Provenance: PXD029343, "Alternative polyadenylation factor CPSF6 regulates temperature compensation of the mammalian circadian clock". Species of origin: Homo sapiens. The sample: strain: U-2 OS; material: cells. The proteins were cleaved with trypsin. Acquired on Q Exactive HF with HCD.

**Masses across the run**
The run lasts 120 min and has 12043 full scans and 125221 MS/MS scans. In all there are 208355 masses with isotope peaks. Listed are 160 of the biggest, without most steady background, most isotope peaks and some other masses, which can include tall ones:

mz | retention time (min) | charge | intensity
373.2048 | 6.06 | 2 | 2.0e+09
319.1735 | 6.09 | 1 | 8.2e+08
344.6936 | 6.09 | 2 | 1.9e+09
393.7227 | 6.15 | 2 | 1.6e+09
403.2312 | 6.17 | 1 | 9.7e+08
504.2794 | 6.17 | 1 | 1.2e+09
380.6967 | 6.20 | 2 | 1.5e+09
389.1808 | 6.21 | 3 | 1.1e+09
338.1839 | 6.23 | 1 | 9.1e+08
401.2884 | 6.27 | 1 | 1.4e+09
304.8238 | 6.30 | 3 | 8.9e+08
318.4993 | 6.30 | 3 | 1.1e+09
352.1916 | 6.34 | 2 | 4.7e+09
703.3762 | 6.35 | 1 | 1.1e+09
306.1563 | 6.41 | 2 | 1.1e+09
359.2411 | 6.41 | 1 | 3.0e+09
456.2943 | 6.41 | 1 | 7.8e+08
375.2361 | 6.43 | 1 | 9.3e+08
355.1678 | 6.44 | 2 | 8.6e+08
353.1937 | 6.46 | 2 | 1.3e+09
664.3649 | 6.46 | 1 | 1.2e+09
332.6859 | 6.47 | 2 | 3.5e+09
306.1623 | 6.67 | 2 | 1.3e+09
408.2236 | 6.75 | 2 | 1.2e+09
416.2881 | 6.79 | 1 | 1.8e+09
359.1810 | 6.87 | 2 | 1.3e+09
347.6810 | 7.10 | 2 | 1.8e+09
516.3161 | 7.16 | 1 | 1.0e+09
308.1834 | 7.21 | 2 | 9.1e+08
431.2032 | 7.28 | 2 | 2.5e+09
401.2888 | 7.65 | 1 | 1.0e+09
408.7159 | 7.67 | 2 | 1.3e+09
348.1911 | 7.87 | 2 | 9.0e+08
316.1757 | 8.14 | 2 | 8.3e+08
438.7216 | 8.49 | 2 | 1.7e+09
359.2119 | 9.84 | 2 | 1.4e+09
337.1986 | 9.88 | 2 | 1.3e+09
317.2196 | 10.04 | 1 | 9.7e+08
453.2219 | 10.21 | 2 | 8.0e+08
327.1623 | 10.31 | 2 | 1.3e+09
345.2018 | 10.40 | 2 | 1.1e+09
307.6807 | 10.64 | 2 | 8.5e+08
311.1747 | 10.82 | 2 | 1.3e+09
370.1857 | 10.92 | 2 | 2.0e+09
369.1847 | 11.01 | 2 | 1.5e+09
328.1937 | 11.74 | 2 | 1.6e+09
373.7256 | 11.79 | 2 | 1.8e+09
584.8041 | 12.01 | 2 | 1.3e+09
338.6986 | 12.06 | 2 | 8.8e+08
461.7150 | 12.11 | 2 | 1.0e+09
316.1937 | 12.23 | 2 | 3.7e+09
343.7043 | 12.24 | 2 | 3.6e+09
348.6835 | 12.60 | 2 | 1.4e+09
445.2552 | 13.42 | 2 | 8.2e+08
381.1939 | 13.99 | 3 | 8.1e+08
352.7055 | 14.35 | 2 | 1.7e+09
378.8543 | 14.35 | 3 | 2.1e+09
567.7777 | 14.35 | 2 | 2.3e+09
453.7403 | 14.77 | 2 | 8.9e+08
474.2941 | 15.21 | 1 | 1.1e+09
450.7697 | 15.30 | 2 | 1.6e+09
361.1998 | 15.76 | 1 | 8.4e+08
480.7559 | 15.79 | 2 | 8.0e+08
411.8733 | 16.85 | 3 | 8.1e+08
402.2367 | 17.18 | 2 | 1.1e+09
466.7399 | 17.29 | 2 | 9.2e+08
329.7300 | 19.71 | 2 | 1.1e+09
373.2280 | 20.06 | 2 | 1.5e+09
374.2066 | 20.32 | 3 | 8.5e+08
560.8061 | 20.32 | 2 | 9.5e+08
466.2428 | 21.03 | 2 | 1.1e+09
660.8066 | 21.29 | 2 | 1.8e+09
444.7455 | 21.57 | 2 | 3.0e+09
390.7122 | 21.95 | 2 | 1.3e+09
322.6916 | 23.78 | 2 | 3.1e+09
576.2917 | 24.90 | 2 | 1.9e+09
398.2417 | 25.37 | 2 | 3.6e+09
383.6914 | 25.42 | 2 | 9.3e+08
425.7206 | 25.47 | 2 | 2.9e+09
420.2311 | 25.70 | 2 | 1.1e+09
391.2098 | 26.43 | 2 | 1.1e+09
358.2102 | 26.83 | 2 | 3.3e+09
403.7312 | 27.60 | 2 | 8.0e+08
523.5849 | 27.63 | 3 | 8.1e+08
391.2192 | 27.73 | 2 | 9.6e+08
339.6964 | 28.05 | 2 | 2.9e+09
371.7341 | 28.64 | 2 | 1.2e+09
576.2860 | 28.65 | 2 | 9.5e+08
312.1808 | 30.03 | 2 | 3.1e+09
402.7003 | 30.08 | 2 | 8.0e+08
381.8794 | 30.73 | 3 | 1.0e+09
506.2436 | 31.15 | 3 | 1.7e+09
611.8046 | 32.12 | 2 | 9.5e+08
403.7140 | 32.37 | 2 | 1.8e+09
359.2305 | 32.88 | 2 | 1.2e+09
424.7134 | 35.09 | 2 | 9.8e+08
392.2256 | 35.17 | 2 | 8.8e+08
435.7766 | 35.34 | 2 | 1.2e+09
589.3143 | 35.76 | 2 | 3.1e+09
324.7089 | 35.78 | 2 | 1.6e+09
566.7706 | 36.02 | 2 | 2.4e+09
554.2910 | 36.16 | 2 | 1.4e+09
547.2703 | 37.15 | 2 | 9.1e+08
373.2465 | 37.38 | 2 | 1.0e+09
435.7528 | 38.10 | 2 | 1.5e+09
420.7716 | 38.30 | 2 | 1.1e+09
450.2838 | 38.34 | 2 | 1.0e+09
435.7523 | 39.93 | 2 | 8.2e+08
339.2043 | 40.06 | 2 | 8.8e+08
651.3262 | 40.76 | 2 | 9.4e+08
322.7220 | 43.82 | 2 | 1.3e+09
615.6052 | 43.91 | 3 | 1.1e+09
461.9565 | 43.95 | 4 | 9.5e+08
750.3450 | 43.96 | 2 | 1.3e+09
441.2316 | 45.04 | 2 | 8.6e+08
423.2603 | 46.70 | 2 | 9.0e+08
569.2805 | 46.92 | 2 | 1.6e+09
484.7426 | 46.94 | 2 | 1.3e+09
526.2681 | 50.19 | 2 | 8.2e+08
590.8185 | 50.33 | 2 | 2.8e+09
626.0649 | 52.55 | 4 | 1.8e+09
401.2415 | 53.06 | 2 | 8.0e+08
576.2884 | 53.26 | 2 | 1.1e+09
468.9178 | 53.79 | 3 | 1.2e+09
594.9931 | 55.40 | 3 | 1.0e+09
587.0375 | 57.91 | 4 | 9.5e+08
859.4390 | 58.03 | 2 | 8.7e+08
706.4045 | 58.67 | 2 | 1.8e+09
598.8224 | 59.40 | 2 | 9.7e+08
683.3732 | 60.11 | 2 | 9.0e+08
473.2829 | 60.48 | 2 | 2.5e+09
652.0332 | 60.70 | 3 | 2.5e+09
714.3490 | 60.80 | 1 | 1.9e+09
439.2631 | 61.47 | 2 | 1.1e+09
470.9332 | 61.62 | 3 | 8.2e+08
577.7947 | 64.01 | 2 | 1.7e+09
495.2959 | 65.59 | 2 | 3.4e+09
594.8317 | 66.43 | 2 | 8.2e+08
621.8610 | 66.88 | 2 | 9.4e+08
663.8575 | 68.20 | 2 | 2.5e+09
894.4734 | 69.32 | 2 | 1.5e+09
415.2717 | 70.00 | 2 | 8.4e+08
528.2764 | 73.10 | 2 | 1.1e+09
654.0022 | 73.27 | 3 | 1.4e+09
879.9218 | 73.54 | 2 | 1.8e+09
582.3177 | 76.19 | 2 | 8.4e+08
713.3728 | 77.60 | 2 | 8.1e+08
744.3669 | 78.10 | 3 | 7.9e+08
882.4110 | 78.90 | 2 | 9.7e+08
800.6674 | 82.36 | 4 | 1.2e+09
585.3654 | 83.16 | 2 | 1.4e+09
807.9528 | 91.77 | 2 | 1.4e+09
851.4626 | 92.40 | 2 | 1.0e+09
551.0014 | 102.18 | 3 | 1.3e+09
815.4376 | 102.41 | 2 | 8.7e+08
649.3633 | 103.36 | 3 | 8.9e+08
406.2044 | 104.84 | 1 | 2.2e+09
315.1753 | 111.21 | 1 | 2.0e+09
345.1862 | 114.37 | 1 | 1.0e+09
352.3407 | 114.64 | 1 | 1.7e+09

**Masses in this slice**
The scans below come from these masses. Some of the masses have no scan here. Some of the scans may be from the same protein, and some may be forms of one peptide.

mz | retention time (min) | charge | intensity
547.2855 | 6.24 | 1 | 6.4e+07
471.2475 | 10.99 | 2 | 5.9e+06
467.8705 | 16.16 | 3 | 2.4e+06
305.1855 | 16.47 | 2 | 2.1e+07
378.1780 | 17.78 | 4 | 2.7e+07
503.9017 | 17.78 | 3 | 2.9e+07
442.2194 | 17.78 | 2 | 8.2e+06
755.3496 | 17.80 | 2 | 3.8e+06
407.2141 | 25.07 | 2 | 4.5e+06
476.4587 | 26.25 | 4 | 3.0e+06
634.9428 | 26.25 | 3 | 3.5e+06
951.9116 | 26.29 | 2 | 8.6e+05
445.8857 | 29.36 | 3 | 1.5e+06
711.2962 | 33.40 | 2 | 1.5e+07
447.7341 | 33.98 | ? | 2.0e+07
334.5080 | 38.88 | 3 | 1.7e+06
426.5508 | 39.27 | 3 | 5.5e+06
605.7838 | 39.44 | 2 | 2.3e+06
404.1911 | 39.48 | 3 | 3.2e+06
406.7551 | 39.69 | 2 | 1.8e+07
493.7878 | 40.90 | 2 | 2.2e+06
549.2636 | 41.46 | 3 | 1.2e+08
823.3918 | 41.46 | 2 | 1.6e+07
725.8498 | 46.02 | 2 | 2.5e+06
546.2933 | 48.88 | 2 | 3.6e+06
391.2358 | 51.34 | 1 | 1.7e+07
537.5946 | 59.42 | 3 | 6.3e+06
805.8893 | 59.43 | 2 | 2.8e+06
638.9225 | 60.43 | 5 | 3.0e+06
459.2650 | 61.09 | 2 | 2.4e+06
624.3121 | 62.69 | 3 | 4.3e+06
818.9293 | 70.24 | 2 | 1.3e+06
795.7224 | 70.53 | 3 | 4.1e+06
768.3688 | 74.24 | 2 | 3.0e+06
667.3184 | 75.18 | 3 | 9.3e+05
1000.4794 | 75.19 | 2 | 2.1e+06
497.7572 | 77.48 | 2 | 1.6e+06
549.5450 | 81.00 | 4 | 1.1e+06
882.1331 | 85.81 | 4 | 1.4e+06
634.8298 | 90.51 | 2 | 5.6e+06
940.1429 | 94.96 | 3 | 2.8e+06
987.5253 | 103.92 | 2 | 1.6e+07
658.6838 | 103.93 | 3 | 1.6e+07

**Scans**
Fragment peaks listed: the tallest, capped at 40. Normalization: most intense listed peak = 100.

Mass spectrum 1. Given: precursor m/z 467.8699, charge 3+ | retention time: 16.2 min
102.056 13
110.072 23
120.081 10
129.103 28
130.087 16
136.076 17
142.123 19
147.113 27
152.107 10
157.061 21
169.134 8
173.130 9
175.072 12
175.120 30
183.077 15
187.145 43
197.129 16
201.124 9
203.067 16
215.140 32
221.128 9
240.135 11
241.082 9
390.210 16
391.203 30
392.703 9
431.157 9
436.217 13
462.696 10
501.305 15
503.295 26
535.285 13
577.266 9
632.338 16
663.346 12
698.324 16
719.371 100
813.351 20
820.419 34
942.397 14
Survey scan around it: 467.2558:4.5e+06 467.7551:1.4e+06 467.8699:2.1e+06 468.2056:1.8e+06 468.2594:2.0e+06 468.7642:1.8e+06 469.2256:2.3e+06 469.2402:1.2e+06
Proposed sequence: SDGSLEDGDDVHR
P(correct): 90%
Fragment annotation: 175.120 -> y1; 698.324 -> y6; 813.351 -> y7; 942.397 -> y8; 203.067 -> b2; 462.696 -> y8-H2O^2+; 175.072 -> a2; 102.056 -> imm(E); 110.072 -> imm(H)
Probable co-eluting peptide: LTSEIQSR, 2+, precursor 467.26. Ions: 215.140 -> b2; 390.210 -> y3; 503.295 -> y4; 632.338 -> y5; 719.371 -> y6; 820.419 -> y7

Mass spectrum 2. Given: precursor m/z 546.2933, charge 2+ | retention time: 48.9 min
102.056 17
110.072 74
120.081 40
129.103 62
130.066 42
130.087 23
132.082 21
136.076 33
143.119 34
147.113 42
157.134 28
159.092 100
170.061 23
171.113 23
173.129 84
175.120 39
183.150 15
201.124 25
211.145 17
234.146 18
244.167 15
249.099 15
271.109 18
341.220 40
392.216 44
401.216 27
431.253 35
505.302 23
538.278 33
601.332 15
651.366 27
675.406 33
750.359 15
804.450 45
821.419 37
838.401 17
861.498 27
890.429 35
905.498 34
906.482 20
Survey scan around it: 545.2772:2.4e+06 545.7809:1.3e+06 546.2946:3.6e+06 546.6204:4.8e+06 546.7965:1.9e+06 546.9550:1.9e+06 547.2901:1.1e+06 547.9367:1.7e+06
Proposed sequence: WTEGLISASK
P(correct): 99%
Fragment annotation: 147.113 -> y1; 234.146 -> y2; 392.216 -> y4; 505.302 -> y5; 675.406 -> y7; 804.450 -> y8; 905.498 -> y9; 129.103 -> y1-H2O; 130.087 -> y1-NH3; 102.056 -> imm(E); 159.092 -> imm(W)

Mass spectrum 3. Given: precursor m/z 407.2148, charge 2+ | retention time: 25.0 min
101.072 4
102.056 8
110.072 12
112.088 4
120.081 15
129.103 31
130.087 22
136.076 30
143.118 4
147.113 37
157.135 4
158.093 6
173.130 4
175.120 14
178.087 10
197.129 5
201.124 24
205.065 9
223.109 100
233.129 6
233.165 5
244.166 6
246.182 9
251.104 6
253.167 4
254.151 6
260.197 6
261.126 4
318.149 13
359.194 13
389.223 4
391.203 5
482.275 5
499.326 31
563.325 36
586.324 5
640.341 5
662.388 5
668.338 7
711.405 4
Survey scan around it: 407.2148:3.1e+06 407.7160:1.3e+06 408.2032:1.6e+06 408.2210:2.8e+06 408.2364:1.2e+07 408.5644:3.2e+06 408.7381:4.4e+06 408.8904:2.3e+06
Proposed sequence: SYGM[Oxidation]LVK
P(correct): 95%
Fragment annotation: 147.113 -> y1; 246.182 -> y2; 563.325 -> y5; 251.104 -> b2; 129.103 -> y1-H2O; 130.087 -> y1-NH3; 499.326 -> y5-CH4SO; 662.388 -> y6-CH4SO; 223.109 -> a2; 205.065 -> internal-GM[Oxidation]; 261.126 -> internal-M[Oxidation]L; 318.149 -> internal-GM[Oxidation]L; 136.076 -> imm(Y)

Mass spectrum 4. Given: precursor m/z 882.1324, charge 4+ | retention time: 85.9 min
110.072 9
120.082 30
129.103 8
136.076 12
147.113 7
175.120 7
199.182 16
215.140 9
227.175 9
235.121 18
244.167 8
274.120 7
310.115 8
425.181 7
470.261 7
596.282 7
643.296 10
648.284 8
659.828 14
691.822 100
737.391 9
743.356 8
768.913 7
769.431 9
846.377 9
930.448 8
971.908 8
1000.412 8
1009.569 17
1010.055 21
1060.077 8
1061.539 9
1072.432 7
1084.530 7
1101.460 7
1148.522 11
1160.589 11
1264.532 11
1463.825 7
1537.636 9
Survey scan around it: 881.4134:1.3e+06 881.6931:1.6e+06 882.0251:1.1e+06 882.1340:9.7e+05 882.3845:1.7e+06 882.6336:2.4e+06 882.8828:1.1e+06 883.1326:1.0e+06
Proposed sequence: GSGPSGGSGGGAN[Deamidated]GTSFSYTFHGDPHAM[Oxidation]FAEFFGGR
P(correct): 30%
Alternatives: GSGPSGGSGGGANGTSFSYTFHGDPHAM[Oxidation]FAEFFGGR with an M+1 precursor, probability 25%
Fragment annotation under the best match: 175.120 -> y1; 930.448 -> y8; 1148.522 -> y10; 643.296 -> y11^2+; 691.822 -> y12^2+; 846.377 -> y15^2+; 1072.432 -> b24^2+; 1084.530 -> y10-CH4SO; 659.828 -> y12-CH4SO^2+; 425.181 -> b6-H2O; 235.121 -> internal-PH; 310.115 -> internal-HGD; 110.072 -> imm(H); 120.082 -> imm(F); 136.076 -> imm(Y)

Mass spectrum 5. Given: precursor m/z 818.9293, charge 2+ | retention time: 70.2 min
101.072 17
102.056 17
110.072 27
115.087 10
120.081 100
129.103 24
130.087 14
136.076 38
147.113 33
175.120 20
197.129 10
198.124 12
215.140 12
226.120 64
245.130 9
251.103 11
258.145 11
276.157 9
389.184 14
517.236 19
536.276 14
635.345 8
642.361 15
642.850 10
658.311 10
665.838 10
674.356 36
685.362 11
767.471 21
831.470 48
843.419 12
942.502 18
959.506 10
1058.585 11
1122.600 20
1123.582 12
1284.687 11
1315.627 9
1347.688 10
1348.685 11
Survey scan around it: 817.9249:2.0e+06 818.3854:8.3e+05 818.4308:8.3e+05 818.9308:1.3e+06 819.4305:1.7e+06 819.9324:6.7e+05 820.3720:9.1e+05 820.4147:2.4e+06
Proposed sequence: AAFPQYQPVVM[Oxidation]LEK
P(correct): 99%
Fragment annotation: 147.113 -> y1; 276.157 -> y2; 536.276 -> y4; 635.345 -> y5; 831.470 -> y7; 959.506 -> y8; 1122.600 -> y9; 1347.688 -> y11; 674.356 -> y11^2+; 129.103 -> y1-H2O; 130.087 -> y1-NH3; 258.145 -> y2-H2O; 767.471 -> y7-CH4SO; 942.502 -> y8-NH3; 1058.585 -> y9-CH4SO; 665.838 -> y11-NH3^2+; 115.087 -> a2; 197.129 -> internal-PV; 198.124 -> internal-PQ-CO; 226.120 -> internal-PQ; 245.130 -> internal-FP; 389.184 -> internal-PQY; 685.362 -> internal-PVVM[Oxidation]LE; 101.072 -> imm(Q); 102.056 -> imm(E); 120.081 -> imm(F); 136.076 -> imm(Y); 1348.685 -> y11 isotope

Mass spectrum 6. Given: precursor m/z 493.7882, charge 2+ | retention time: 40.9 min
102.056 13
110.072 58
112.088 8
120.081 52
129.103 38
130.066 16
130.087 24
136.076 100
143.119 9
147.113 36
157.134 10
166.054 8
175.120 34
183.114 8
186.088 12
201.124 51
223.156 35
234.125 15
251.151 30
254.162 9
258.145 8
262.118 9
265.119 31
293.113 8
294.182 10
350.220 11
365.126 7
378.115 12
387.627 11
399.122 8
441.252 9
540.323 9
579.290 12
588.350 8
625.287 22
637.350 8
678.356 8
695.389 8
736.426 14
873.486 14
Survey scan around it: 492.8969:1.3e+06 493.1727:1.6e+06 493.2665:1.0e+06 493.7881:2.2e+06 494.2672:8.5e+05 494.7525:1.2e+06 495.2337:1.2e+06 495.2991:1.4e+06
Proposed sequence: HIVFLTEK
P(correct): 90%
Fragment annotation: 147.113 -> y1; 736.426 -> y6; 251.151 -> b2; 350.220 -> b3; 129.103 -> y1-H2O; 130.087 -> y1-NH3; 258.145 -> y2-H2O; 223.156 -> a2; 102.056 -> imm(E); 110.072 -> imm(H); 120.081 -> imm(F)

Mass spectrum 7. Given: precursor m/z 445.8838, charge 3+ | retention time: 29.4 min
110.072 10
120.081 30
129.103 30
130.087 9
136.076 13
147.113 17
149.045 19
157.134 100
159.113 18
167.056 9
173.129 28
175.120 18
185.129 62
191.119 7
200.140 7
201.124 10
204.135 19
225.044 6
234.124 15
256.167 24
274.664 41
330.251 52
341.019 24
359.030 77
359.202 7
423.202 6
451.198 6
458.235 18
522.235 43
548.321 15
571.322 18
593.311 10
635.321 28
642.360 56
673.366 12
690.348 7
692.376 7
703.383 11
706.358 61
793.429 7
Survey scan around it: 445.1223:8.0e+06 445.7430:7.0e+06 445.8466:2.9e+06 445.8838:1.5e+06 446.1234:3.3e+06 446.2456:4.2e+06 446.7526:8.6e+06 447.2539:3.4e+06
Proposed sequence: IHGYVDEVM[Oxidation]TR
P(correct): 60%
Fragment annotation: 175.120 -> y1; 423.202 -> y3; 359.202 -> y3-CH4SO; 110.072 -> imm(H); 136.076 -> imm(Y)

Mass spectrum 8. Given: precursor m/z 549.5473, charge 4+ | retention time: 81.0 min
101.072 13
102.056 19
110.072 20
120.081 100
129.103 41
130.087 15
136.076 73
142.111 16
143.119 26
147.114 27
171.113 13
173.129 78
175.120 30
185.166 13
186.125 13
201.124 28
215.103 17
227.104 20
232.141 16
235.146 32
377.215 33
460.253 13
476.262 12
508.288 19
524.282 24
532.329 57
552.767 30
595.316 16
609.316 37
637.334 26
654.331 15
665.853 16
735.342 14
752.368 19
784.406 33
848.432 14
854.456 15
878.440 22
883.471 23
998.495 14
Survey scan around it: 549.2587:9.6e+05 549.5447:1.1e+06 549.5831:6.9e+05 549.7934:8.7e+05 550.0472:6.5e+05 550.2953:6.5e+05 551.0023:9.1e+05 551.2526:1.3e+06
Proposed sequence: GKDPTEHIPEIILNNFTTR
P(correct): 99%
Fragment annotation: 175.120 -> y1; 377.215 -> y3; 524.282 -> y4; 752.368 -> y6; 186.125 -> b2; 878.440 -> b8; 552.767 -> b10^2+; 609.316 -> b11^2+; 665.853 -> b12^2+; 735.342 -> y6-NH3; 848.432 -> y7-NH3; 102.056 -> imm(E); 110.072 -> imm(H); 120.081 -> imm(F)

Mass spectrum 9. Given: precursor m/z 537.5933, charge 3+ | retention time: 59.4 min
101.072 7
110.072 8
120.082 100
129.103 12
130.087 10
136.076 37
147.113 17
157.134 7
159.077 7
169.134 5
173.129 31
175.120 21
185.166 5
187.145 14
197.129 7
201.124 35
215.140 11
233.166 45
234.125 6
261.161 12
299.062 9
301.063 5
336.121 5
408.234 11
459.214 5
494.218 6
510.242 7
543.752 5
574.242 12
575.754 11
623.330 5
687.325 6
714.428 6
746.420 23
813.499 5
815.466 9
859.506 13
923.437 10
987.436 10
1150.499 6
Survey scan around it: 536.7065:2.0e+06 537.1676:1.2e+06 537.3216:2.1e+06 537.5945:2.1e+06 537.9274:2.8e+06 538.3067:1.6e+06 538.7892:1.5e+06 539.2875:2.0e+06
Proposed sequence: FLSLYGDQIDM[Oxidation]HR
P(correct): 99%
Fragment annotation: 175.120 -> y1; 459.214 -> y3; 574.242 -> y4; 687.325 -> y5; 987.436 -> y8; 494.218 -> y8^2+; 1150.499 -> y9; 575.754 -> y9^2+; 261.161 -> b2; 510.242 -> y4-CH4SO; 623.330 -> y5-CH4SO; 923.437 -> y8-CH4SO; 543.752 -> y9-CH4SO^2+; 233.166 -> a2; 173.129 -> internal-LS-CO; 201.124 -> internal-LS; 336.121 -> internal-YGD; 101.072 -> imm(Q); 110.072 -> imm(H); 120.082 -> imm(F); 136.076 -> imm(Y)

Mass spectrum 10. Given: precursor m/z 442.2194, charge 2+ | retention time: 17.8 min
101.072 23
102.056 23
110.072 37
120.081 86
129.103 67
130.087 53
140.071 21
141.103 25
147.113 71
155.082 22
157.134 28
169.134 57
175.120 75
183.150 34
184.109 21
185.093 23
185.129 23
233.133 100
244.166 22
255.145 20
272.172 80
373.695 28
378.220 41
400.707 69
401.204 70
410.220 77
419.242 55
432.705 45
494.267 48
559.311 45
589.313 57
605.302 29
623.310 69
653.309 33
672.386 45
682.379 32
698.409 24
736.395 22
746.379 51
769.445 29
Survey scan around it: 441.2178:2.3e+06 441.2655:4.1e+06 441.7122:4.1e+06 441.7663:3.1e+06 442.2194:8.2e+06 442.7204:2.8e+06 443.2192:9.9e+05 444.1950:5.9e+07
Proposed sequence: M[Oxidation]LEAM[Dioxidation]IK
P(correct): 90%
Fragment annotation: 147.113 -> y1; 494.267 -> y4; 623.310 -> y5; 736.395 -> y6; 129.103 -> y1-H2O; 130.087 -> y1-NH3; 605.302 -> y5-H2O; 233.133 -> a2; 410.220 -> parent-CH4SO^2+; 102.056 -> imm(E)

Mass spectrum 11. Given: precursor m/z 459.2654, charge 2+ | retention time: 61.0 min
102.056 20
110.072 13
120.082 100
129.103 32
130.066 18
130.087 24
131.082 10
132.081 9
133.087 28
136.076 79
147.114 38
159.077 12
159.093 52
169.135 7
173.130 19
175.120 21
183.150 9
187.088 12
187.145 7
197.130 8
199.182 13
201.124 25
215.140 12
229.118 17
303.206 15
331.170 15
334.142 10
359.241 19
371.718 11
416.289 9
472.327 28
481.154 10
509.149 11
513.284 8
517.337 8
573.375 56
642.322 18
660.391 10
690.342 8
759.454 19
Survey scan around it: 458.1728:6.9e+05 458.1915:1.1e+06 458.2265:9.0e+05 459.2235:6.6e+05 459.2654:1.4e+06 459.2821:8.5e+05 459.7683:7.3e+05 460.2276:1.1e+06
Proposed sequence: ASWTLLAR
P(correct): 99%
Fragment annotation: 175.120 -> y1; 359.241 -> y3; 472.327 -> y4; 573.375 -> y5; 759.454 -> y6; 159.077 -> b2; 371.718 -> y6-NH3^2+; 131.082 -> a2; 159.093 -> imm(W)

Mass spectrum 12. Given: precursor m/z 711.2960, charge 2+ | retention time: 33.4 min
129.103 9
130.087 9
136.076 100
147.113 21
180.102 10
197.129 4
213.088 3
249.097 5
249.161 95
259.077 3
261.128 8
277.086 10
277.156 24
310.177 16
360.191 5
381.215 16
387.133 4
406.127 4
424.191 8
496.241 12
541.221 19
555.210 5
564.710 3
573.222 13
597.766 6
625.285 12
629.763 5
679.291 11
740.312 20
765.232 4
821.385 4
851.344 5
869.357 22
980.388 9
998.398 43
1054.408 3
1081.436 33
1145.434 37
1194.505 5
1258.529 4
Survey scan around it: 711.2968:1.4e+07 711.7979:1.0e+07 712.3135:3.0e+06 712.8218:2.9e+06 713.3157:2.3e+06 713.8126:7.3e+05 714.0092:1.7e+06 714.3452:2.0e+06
Proposed sequence: YLM[Oxidation]EEDEDAYK
P(correct): 99%
Fragment annotation: 147.113 -> y1; 310.177 -> y2; 381.215 -> y3; 496.241 -> y4; 625.285 -> y5; 740.312 -> y6; 869.357 -> y7; 998.398 -> y8; 1145.434 -> y9; 573.222 -> y9^2+; 1258.529 -> y10; 629.763 -> y10^2+; 277.156 -> b2; 424.191 -> b3; 129.103 -> y1-H2O; 130.087 -> y1-NH3; 851.344 -> y7-H2O; 980.388 -> y8-H2O; 1081.436 -> y9-CH4SO; 541.221 -> y9-CH4SO^2+; 564.710 -> y9-NH3^2+; 597.766 -> y10-CH4SO^2+; 360.191 -> b3-CH4SO; 249.161 -> a2; 679.291 -> parent-CH4SO^2+; 259.077 -> internal-M[Oxidation]E-H2O; 261.128 -> internal-LM[Oxidation]; 277.086 -> internal-M[Oxidation]E; 406.127 -> internal-M[Oxidation]EE; 136.076 -> imm(Y)

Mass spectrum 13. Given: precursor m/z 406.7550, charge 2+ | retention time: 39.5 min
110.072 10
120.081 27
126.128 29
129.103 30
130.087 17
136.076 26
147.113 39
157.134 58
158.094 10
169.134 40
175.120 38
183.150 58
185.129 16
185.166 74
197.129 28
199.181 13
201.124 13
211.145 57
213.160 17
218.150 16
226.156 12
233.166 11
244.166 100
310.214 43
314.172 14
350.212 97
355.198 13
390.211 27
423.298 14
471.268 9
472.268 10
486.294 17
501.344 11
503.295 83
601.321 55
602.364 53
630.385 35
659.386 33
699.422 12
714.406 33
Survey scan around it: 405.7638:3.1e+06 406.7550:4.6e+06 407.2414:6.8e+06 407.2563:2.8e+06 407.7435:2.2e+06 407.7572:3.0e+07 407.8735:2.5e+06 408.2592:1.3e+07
Proposed sequence: PLVLTNR
P(correct): 90%
Fragment annotation: 175.120 -> y1; 390.211 -> y3; 503.295 -> y4; 602.364 -> y5; 211.145 -> b2; 310.214 -> b3; 423.298 -> b4; 158.094 -> y1-NH3; 183.150 -> a2

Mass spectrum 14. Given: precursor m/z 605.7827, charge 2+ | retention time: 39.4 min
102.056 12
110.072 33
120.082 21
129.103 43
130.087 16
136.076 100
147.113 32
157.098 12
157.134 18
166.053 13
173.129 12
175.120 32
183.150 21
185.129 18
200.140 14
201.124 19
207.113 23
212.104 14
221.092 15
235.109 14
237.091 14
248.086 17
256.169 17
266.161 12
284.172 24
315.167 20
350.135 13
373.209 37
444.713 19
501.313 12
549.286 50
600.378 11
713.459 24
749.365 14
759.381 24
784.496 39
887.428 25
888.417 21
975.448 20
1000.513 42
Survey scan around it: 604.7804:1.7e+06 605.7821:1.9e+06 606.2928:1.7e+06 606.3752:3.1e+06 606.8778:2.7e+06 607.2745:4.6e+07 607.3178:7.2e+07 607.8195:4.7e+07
Proposed sequence: YGEYEWVHK
P(correct): 55%
Fragment annotation: 147.113 -> y1; 284.172 -> y2; 221.092 -> b2; 350.135 -> b3; 129.103 -> y1-H2O; 130.087 -> y1-NH3; 266.161 -> y2-H2O; 102.056 -> imm(E); 110.072 -> imm(H); 136.076 -> imm(Y)

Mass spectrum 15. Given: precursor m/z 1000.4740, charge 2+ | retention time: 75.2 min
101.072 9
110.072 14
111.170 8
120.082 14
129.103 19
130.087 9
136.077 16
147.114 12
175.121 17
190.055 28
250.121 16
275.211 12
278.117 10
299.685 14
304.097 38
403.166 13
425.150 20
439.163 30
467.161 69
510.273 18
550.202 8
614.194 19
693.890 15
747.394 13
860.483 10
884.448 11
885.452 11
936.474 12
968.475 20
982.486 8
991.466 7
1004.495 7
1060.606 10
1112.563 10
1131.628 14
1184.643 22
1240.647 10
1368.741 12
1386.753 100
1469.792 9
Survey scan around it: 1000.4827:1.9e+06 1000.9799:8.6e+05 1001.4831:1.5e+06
Proposed sequence: [Acetyl]-M[Oxidation]NYM[Oxidation]PGTASLIEDIDKK
P(correct): 99%
Fragment annotation: 147.114 -> y1; 275.211 -> y2; 747.394 -> y6; 860.483 -> y7; 1060.606 -> y9; 1131.628 -> y10; 1386.753 -> y13; 693.890 -> y13^2+; 190.055 -> b1; 304.097 -> b2; 467.161 -> b3; 614.194 -> b4; 129.103 -> y1-H2O; 130.087 -> y1-NH3; 1368.741 -> y13-H2O; 1469.792 -> y14-CH4SO; 403.166 -> b3-CH4SO; 550.202 -> b4-CH4SO; 439.163 -> a3; 968.475 -> parent-CH4SO^2+; 991.466 -> parent-H2O^2+; 250.121 -> internal-NY-CO; 278.117 -> internal-NY; 425.150 -> internal-NYM[Oxidation]; 136.077 -> imm(Y)

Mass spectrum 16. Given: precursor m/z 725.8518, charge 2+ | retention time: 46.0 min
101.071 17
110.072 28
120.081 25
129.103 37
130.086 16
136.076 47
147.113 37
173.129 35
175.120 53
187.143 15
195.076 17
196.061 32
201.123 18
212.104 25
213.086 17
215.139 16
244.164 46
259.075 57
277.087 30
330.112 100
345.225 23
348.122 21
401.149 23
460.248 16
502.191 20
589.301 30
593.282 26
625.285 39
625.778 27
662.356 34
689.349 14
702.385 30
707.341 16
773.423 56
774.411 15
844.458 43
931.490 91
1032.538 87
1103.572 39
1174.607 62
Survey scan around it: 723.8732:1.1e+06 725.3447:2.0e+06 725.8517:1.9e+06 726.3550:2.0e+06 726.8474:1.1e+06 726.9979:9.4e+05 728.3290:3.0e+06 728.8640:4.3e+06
Proposed sequence: EM[Oxidation]AATSAAIEDAVR
P(correct): 99%
Fragment annotation: 175.120 -> y1; 345.225 -> y3; 460.248 -> y4; 589.301 -> y5; 702.385 -> y6; 773.423 -> y7; 844.458 -> y8; 931.490 -> y9; 1032.538 -> y10; 1103.572 -> y11; 1174.607 -> y12; 277.087 -> b2; 348.122 -> b3; 213.086 -> b2-CH4SO; 259.075 -> b2-H2O; 330.112 -> b3-H2O; 401.149 -> b4-H2O; 502.191 -> b5-H2O

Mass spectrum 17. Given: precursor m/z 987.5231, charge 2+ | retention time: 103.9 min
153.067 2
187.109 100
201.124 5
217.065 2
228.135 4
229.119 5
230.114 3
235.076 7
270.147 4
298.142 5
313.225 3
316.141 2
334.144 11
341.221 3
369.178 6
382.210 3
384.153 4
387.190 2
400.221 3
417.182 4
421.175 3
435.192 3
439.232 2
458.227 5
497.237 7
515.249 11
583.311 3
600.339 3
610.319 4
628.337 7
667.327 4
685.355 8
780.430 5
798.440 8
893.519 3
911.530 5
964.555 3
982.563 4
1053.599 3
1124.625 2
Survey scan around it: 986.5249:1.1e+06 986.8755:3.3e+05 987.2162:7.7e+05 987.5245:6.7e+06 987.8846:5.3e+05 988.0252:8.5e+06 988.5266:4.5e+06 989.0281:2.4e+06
Proposed sequence: DLSAAGIGLLAAATQSLSM[Oxidation]PA
P(correct): 99%
Fragment annotation: 187.109 -> y2; 334.144 -> y3; 421.175 -> y4; 229.119 -> b2; 387.190 -> b4; 458.227 -> b5; 515.249 -> b6; 628.337 -> b7; 685.355 -> b8; 798.440 -> b9; 911.530 -> b10; 982.563 -> b11; 1053.599 -> b12; 270.147 -> y3-CH4SO; 298.142 -> b3-H2O; 369.178 -> b4-H2O; 497.237 -> b6-H2O; 610.319 -> b7-H2O; 780.430 -> b9-H2O; 893.519 -> b10-H2O; 964.555 -> b11-H2O; 201.124 -> a2; 600.339 -> a7; 217.065 -> internal-SM[Oxidation]-H2O; 228.135 -> internal-GIG; 230.114 -> internal-TQ; 235.076 -> internal-SM[Oxidation]; 341.221 -> internal-GIGL; 435.192 -> internal-SLSM[Oxidation]

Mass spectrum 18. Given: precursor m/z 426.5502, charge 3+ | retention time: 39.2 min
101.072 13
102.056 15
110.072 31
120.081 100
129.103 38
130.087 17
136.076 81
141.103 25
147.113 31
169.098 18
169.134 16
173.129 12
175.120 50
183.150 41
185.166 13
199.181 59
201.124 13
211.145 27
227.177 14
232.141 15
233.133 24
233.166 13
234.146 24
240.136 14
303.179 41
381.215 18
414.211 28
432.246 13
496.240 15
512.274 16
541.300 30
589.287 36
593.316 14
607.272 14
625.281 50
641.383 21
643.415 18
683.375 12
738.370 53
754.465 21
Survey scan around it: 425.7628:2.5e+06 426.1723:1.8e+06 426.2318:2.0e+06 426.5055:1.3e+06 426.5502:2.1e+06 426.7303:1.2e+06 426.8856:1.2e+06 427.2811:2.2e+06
Proposed sequence: M[Oxidation]IVTDIYNHR
P(correct): 60%
Fragment annotation: 175.120 -> y1; 589.287 -> y4; 512.274 -> b5-CH4SO; 233.133 -> a2; 110.072 -> imm(H); 136.076 -> imm(Y)

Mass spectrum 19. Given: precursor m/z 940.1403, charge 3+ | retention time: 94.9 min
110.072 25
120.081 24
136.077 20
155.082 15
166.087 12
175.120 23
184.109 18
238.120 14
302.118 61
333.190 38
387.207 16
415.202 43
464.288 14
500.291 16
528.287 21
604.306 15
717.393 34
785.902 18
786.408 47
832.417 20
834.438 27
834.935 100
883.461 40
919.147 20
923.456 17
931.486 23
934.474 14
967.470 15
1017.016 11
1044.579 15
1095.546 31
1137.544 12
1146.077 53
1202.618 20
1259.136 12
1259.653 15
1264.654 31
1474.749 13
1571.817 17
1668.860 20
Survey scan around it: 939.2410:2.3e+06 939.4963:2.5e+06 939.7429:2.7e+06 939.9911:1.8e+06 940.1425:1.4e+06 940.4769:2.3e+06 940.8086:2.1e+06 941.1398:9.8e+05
Proposed sequence: PGM[Oxidation]LLTGTVSSLEDHGYLVDIGVDGTR
P(correct): 90%
Alternatives: P[Oxidation]GMLLTGTVSSLEDHGYLVDIGVDGTR, probability 5%
Fragment annotation under the best match: 175.120 -> y1; 333.190 -> y3; 604.306 -> y6; 717.393 -> y7; 832.417 -> y8; 931.486 -> y9; 1044.579 -> y10; 1264.654 -> y12; 923.456 -> y17^2+; 1095.546 -> y21^2+; 1146.077 -> y22^2+; 1202.618 -> y23^2+; 1259.136 -> y24^2+; 155.082 -> b2; 302.118 -> b3; 415.202 -> b4; 528.287 -> b5; 1137.544 -> y22-NH3^2+; 238.120 -> b3-CH4SO; 464.288 -> b5-CH4SO; 387.207 -> a4; 500.291 -> a5; 934.474 -> parent-NH3^3+; 110.072 -> imm(H); 136.077 -> imm(Y)

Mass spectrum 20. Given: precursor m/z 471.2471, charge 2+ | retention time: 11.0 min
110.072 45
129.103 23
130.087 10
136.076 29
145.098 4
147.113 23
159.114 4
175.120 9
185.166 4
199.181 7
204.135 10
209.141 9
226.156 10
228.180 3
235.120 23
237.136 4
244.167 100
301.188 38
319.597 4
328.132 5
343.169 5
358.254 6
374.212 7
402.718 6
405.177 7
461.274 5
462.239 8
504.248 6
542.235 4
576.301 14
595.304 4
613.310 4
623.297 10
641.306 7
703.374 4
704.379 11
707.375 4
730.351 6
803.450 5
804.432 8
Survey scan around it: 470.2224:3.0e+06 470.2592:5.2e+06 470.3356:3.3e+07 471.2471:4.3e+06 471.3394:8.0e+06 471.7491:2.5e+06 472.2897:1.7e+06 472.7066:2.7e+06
Proposed sequence: HPSGYVPGK
P(correct): 99%
Fragment annotation: 147.113 -> y1; 204.135 -> y2; 301.188 -> y3; 707.375 -> y7; 804.432 -> y8; 402.718 -> y8^2+; 235.120 -> b2; 542.235 -> b5; 641.306 -> b6; 129.103 -> y1-H2O; 130.087 -> y1-NH3; 623.297 -> b6-H2O; 613.310 -> a6; 462.239 -> parent-H2O^2+; 405.177 -> internal-PSGY; 504.248 -> internal-PSGYV; 110.072 -> imm(H); 136.076 -> imm(Y)

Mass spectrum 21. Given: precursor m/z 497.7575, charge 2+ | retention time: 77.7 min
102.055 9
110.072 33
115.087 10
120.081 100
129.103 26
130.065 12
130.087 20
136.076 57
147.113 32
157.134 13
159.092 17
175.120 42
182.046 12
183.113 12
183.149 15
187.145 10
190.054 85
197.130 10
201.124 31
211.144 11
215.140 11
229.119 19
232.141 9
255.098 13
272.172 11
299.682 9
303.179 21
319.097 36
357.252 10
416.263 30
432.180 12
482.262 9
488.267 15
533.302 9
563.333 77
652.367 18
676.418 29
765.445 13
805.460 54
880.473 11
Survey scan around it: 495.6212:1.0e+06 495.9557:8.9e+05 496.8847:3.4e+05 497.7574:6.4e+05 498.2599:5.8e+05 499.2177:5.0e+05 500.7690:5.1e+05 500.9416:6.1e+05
Proposed sequence: [Acetyl]-M[Oxidation]ELFLAGR
P(correct): 99%
Fragment annotation: 175.120 -> y1; 232.141 -> y2; 303.179 -> y3; 416.263 -> y4; 563.333 -> y5; 676.418 -> y6; 805.460 -> y7; 190.054 -> b1; 319.097 -> b2; 432.180 -> b3; 255.098 -> b2-CH4SO; 102.055 -> imm(E); 120.081 -> imm(F)

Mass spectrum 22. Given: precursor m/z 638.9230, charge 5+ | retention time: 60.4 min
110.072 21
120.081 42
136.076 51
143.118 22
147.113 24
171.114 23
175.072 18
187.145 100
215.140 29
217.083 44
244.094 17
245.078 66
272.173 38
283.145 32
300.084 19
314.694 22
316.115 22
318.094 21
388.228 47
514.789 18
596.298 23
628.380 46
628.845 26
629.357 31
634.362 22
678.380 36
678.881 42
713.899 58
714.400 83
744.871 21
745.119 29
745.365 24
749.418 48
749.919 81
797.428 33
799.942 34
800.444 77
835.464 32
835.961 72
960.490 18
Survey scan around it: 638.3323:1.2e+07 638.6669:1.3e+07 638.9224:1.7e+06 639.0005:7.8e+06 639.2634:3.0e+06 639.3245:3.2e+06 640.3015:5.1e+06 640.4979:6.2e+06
Proposed sequence: TIPELSVRPSELEDGHTALNTHSVSPM[Oxidation]EK
P(correct): 60%
Fragment annotation: 147.113 -> y1; 215.140 -> b2; 187.145 -> a2; 110.072 -> imm(H)
Probable co-eluting peptide: DSDYYNM[Oxidation]LLK, 2+, precursor 639.29. Ions: 318.094 -> b3; 634.362 -> y5; 797.428 -> y6; 960.490 -> y7

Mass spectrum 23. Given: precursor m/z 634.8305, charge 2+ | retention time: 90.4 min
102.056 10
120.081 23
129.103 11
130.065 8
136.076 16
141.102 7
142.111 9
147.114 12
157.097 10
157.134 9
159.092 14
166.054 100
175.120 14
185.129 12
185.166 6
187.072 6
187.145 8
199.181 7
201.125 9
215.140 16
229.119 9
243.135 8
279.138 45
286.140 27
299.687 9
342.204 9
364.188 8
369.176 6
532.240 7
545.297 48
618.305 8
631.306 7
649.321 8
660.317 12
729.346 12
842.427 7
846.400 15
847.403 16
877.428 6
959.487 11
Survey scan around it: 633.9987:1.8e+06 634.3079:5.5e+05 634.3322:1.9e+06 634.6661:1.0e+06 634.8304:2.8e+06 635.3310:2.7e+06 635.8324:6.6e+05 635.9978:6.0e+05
Proposed sequence: VGEVTYVELLM[Oxidation]
P(correct): 99%
Fragment annotation: 166.054 -> y1; 279.138 -> y2; 157.097 -> b2; 286.140 -> b3; 649.321 -> b6; 877.428 -> b8; 215.140 -> y2-CH4SO; 631.306 -> b6-H2O; 129.103 -> a2; 342.204 -> internal-VEL; 364.188 -> internal-VTY; 102.056 -> imm(E); 136.076 -> imm(Y)

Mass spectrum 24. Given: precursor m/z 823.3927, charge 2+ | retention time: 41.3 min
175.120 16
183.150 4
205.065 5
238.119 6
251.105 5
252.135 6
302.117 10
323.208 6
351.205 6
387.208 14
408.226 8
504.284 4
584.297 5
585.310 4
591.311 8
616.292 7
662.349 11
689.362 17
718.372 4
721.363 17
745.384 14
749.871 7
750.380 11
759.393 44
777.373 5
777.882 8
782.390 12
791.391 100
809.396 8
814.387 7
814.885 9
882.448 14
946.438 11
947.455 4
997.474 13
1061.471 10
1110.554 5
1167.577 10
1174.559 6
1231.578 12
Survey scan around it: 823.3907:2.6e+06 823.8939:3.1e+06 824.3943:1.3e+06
Proposed sequence: M[Oxidation]GPLGLDHM[Oxidation]ASSIER
P(correct): 99%
Fragment annotation: 175.120 -> y1; 504.284 -> y4; 591.311 -> y5; 662.349 -> y6; 809.396 -> y7; 946.438 -> y8; 1061.471 -> y9; 1174.559 -> y10; 1231.578 -> y11; 616.292 -> y11^2+; 721.363 -> y13^2+; 749.871 -> y14^2+; 205.065 -> b2; 302.117 -> b3; 585.310 -> b6; 745.384 -> y7-CH4SO; 882.448 -> y8-CH4SO; 997.474 -> y9-CH4SO; 1110.554 -> y10-CH4SO; 1167.577 -> y11-CH4SO; 584.297 -> y11-CH4SO^2+; 689.362 -> y13-CH4SO^2+; 238.119 -> b3-CH4SO; 351.205 -> b4-CH4SO; 408.226 -> b5-CH4SO; 791.391 -> parent-CH4SO^2+; 814.387 -> parent-H2O^2+; 814.885 -> parent-NH3^2+

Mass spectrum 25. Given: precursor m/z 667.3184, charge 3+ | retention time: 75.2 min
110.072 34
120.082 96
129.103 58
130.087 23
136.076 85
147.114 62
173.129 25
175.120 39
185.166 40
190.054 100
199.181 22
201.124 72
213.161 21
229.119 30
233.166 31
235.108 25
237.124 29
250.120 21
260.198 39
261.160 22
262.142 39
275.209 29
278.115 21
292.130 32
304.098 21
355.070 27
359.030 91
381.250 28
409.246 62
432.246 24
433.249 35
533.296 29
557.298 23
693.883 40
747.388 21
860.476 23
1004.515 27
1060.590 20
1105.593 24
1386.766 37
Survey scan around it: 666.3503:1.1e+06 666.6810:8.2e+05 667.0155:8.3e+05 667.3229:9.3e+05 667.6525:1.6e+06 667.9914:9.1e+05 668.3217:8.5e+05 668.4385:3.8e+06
Same neutral mass as scan 15, in a different charge state and at about the same time. The peaks in common include that scan's b2, y1, y2, y6, y7, y9, y13 and y13^2+.
Proposed sequence: [Acetyl]-M[Oxidation]NYM[Oxidation]PGTASLIEDIDKK
P(correct): 99%
Fragment annotation: 147.114 -> y1; 275.209 -> y2; 747.388 -> y6; 860.476 -> y7; 1060.590 -> y9; 1386.766 -> y13; 693.883 -> y13^2+; 190.054 -> b1; 304.098 -> b2; 129.103 -> y1-H2O; 130.087 -> y1-NH3; 136.076 -> imm(Y)

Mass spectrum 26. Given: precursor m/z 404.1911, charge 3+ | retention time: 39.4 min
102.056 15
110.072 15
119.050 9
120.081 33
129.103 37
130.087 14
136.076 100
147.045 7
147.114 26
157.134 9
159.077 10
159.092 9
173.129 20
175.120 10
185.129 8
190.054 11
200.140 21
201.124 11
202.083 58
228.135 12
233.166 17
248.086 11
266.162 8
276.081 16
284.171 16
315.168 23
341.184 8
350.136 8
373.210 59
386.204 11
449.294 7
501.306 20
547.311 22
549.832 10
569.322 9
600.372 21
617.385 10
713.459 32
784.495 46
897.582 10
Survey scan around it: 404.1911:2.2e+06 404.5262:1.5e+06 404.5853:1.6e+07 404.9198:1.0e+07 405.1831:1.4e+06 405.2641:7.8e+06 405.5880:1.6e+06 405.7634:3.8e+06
Proposed sequence: YGEYEWVHK
P(correct): 85%
Fragment annotation: 147.114 -> y1; 284.171 -> y2; 569.322 -> y4; 350.136 -> b3; 129.103 -> y1-H2O; 130.087 -> y1-NH3; 266.162 -> y2-H2O; 102.056 -> imm(E); 110.072 -> imm(H); 136.076 -> imm(Y); 159.092 -> imm(W)

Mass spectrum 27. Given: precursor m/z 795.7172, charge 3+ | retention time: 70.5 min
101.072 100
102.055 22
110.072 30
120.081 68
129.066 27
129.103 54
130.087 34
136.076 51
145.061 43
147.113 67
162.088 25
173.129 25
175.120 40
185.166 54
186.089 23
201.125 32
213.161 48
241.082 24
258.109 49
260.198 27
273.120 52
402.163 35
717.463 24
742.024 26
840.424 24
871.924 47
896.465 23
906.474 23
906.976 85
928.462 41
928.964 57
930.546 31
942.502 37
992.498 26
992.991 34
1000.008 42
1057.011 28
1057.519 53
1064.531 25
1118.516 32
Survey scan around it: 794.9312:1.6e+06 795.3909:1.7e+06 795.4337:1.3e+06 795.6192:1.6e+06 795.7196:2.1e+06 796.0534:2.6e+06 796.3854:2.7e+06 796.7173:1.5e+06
Proposed sequence: SGQEQIEDRDTM[Oxidation]DFSGLSLIK
P(correct): 90%
Fragment annotation: 147.113 -> y1; 260.198 -> y2; 871.924 -> y15^2+; 928.462 -> y16^2+; 992.498 -> y17^2+; 1057.011 -> y18^2+; 145.061 -> b2; 273.120 -> b3; 402.163 -> b4; 129.103 -> y1-H2O; 130.087 -> y1-NH3; 896.465 -> y16-CH4SO^2+; 101.072 -> imm(Q); 102.055 -> imm(E); 120.081 -> imm(F); 928.964 -> y16^2+ isotope; 992.991 -> y17^2+ isotope; 1057.519 -> y18^2+ isotope

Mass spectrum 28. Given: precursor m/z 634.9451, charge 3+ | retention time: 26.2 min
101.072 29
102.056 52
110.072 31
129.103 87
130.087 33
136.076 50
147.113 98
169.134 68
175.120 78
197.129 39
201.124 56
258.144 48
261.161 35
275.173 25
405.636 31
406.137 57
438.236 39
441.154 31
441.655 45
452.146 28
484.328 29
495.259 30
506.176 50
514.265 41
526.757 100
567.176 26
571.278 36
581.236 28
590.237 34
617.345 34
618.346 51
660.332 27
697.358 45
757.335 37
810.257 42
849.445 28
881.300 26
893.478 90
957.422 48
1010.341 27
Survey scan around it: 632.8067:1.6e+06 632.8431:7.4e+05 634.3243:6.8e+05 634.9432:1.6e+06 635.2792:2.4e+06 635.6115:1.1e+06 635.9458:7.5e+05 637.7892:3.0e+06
Proposed sequence: LREDENAEPVGTTYQK with an iron(III) ion in place of three protons (+52.911 Da) (unlocalised)
P(correct): 90%
Fragment annotation: 147.113 -> y1; 275.173 -> y2; 438.236 -> y3; 697.358 -> y6; 893.478 -> y8; 514.265 -> b4; 810.257 -> b6; 405.636 -> b6^2+; 881.300 -> b7; 441.154 -> b7^2+; 1010.341 -> b8; 129.103 -> y1-H2O; 130.087 -> y1-NH3; 258.144 -> y2-NH3; 101.072 -> imm(Q); 102.056 -> imm(E); 136.076 -> imm(Y)

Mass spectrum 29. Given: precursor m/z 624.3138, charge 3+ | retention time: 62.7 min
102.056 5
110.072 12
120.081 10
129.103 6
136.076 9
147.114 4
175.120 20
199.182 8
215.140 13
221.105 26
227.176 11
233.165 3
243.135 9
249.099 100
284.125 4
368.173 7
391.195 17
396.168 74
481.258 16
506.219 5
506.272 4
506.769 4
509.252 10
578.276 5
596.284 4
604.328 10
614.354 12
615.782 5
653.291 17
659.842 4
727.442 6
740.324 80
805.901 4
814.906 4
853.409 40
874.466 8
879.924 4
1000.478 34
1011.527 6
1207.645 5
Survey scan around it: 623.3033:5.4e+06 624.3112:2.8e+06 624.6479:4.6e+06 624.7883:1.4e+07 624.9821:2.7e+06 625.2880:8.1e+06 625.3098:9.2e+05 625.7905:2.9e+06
Proposed sequence: IEEYEPVHSLEELQR
P(correct): 90%
Fragment annotation: 175.120 -> y1; 874.466 -> y7; 1011.527 -> y8; 506.272 -> y8^2+; 1207.645 -> y10; 604.328 -> y10^2+; 814.906 -> y13^2+; 243.135 -> b2; 659.842 -> y11-H2O^2+; 805.901 -> y13-H2O^2+; 215.140 -> a2; 102.056 -> imm(E); 110.072 -> imm(H); 136.076 -> imm(Y); 506.769 -> y8^2+ isotope

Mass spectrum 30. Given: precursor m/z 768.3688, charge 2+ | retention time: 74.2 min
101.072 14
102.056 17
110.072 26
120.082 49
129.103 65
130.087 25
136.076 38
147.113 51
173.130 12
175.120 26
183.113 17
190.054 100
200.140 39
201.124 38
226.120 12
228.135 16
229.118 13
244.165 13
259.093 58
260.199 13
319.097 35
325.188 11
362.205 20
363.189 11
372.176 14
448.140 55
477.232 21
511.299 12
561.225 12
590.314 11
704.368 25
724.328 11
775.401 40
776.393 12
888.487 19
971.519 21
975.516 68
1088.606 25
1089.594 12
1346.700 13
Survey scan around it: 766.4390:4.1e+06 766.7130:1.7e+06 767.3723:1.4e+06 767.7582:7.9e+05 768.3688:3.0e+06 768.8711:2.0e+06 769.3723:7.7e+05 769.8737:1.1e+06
Proposed sequence: [Acetyl]-M[Oxidation]EEISLANLDTNK
P(correct): 99%
Fragment annotation: 147.113 -> y1; 362.205 -> y3; 477.232 -> y4; 590.314 -> y5; 775.401 -> y7; 888.487 -> y8; 975.516 -> y9; 1088.606 -> y10; 190.054 -> b1; 319.097 -> b2; 448.140 -> b3; 561.225 -> b4; 129.103 -> y1-H2O; 130.087 -> y1-NH3; 173.130 -> internal-IS-CO; 183.113 -> internal-IS-H2O; 200.140 -> internal-NL-CO; 201.124 -> internal-IS; 228.135 -> internal-NL; 229.118 -> internal-LD; 259.093 -> internal-EE; 372.176 -> internal-EEI; 102.056 -> imm(E)

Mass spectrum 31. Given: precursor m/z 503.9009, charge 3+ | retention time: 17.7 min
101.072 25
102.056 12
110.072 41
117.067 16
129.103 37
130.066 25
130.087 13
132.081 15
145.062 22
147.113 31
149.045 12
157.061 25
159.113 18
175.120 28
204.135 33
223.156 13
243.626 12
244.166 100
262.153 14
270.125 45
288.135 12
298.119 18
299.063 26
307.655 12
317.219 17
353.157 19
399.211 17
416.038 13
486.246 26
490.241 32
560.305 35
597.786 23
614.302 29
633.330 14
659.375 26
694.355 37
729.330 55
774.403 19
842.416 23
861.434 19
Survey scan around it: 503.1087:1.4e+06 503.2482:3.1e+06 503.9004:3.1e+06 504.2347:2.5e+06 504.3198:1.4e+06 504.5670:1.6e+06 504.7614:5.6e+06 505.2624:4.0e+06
Proposed sequence: EWSQHIN[Deamidated]GASHSR
P(correct): 99%
Fragment annotation: 175.120 -> y1; 262.153 -> y2; 399.211 -> y3; 486.246 -> y4; 243.626 -> y4^2+; 614.302 -> y6; 307.655 -> y6^2+; 729.330 -> y7; 842.416 -> y8; 490.241 -> y9^2+; 597.786 -> y11^2+; 298.119 -> b2-H2O; 102.056 -> a1; 288.135 -> a2; 353.157 -> internal-SQH; 101.072 -> imm(Q); 110.072 -> imm(H)

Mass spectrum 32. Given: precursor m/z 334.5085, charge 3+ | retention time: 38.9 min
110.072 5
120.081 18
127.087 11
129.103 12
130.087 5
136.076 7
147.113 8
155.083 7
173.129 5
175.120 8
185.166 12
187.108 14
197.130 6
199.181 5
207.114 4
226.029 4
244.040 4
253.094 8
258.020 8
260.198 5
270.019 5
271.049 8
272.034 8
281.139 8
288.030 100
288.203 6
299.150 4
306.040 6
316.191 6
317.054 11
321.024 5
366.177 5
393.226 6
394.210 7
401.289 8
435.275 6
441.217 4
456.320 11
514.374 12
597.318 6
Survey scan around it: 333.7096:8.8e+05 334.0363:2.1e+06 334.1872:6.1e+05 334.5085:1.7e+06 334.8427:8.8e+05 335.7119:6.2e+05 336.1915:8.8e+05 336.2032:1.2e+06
Proposed sequence: DVDHLFQK
P(correct): 90%
Fragment annotation: 147.113 -> y1; 394.210 -> y6^2+; 129.103 -> y1-H2O; 130.087 -> y1-NH3; 187.108 -> a2; 110.072 -> imm(H); 120.081 -> imm(F)

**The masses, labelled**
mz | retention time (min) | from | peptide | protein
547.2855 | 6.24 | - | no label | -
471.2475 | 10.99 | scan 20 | HPSGYVPGK | CEMIP2
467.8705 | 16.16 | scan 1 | SDGSLEDGDDVHR | SERINC1
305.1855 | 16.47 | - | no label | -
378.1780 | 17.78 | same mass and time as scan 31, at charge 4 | EWSQHIN[Deamidated]GASHSR | MATR3
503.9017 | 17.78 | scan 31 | EWSQHIN[Deamidated]GASHSR | MATR3
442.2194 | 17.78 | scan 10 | M[Oxidation]LEAM[Dioxidation]IK | MICALL1
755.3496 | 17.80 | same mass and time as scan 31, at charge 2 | EWSQHIN[Deamidated]GASHSR | MATR3
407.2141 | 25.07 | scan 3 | SYGM[Oxidation]LVK | PDCD11
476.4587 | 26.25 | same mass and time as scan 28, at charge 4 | LREDENAEPVGTTYQK plus an iron(III) ion in place of three protons (+52.911 Da), site not determined | DBN1
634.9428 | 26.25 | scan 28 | LREDENAEPVGTTYQK + an iron(III) ion in place of three protons (+52.911 Da) (site open) | DBN1
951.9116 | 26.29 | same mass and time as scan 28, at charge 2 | LREDENAEPVGTTYQK + an iron(III) ion in place of three protons (+52.911 Da) (site open) | DBN1
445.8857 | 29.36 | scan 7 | IHGYVDEVM[Oxidation]TR (uncertain) | SIRT6, if the peptide is right
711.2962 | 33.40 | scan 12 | YLM[Oxidation]EEDEDAYK | RPL5
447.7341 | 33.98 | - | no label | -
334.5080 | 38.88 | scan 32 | DVDHLFQK | GBP1 (or a close relative)
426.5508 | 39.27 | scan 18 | M[Oxidation]IVTDIYNHR (uncertain) | USP15, if the peptide is right
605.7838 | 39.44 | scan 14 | YGEYEWVHK (uncertain) | RPF1, if the peptide is right
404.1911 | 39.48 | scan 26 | YGEYEWVHK | RPF1
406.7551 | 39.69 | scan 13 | PLVLTNR | SERINC1
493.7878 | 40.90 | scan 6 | HIVFLTEK | TASOR
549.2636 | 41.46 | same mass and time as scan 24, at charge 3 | M[Oxidation]GPLGLDHM[Oxidation]ASSIER | HNRNPM
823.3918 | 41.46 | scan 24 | M[Oxidation]GPLGLDHM[Oxidation]ASSIER | HNRNPM
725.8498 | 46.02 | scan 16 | EM[Oxidation]AATSAAIEDAVR | HIP1R
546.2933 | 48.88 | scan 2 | WTEGLISASK | HIP1R (or a close relative)
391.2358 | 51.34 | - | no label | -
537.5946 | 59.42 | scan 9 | FLSLYGDQIDM[Oxidation]HR | ISOC1
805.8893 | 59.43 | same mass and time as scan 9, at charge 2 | FLSLYGDQIDM[Oxidation]HR | ISOC1
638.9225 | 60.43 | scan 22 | TIPELSVRPSELEDGHTALNTHSVSPM[Oxidation]EK (uncertain) | PDCD11, if the peptide is right
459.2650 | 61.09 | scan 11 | ASWTLLAR | CEMIP2
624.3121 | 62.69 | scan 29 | IEEYEPVHSLEELQR | CEMIP2
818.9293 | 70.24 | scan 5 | AAFPQYQPVVM[Oxidation]LEK | CEMIP2
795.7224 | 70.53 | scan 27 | SGQEQIEDRDTM[Oxidation]DFSGLSLIK | HIP1R
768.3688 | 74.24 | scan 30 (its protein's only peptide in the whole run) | [Acetyl]-M[Oxidation]EEISLANLDTNK | ATXN7L3B (rests on one peptide)
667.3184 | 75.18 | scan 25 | [Acetyl]-M[Oxidation]NYM[Oxidation]PGTASLIEDIDKK | LSM1
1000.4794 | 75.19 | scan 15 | [Acetyl]-M[Oxidation]NYM[Oxidation]PGTASLIEDIDKK | LSM1
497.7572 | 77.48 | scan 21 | [Acetyl]-M[Oxidation]ELFLAGR | DCXR
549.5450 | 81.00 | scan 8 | GKDPTEHIPEIILNNFTTR | RPF1
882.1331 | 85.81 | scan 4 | GSGPSGGSGGGAN[Deamidated]GTSFSYTFHGDPHAM[Oxidation]FAEFFGGR (only a guess) | DNAJB1, if the peptide is right
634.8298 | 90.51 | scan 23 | VGEVTYVELLM[Oxidation] | HNRNPM
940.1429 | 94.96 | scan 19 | PGM[Oxidation]LLTGTVSSLEDHGYLVDIGVDGTR (site uncertain) | PDCD11
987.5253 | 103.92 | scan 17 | DLSAAGIGLLAAATQSLSM[Oxidation]PA | MATR3
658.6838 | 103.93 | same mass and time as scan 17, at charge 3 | DLSAAGIGLLAAATQSLSM[Oxidation]PA | MATR3

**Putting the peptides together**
- Scans 1 and 13: 2 peptides of Serine incorporator 1 (SERINC1, Q9NRX5). These scans cover residues 361-373 and 444-450 of its 453 residues.
- Scans 2, 16 and 27: 3 peptides of Huntingtin-interacting protein 1-related protein (HIP1R, O75146). These scans cover residues 786-799, 868-877 and 955-975 of its 1068 residues. 1 of the peptides could also come from a close relative.
- Scans 3 and 19: 2 peptides of Protein RRP5 homolog (PDCD11, Q14690). These scans cover residues 186-212 and 465-471 of its 1871 residues. Scan 22 may belong here too.
- Scans 5, 11, 20 and 29: 4 peptides of Cell surface hyaluronidase CEMIP2 (CEMIP2, Q9UHN6). These scans cover residues 23-31, 238-245, 1029-1042 and 1098-1112 of its 1383 residues.
- Scans 8 and 26: 2 peptides of Ribosome production factor 1 (RPF1, Q9H9Y2). These scans cover residues 236-254 and 328-336 of its 349 residues. Scan 14 may belong here too.
- Scans 17 and 31: 2 peptides of Matrin-3 (MATR3, P43243). These scans cover residues 20-40 and 305-317 of its 847 residues.
- Scans 23 and 24: 2 peptides of Heterogeneous nuclear ribonucleoprotein M (HNRNPM, P52272). These scans cover residues 95-105 and 457-471 of its 730 residues.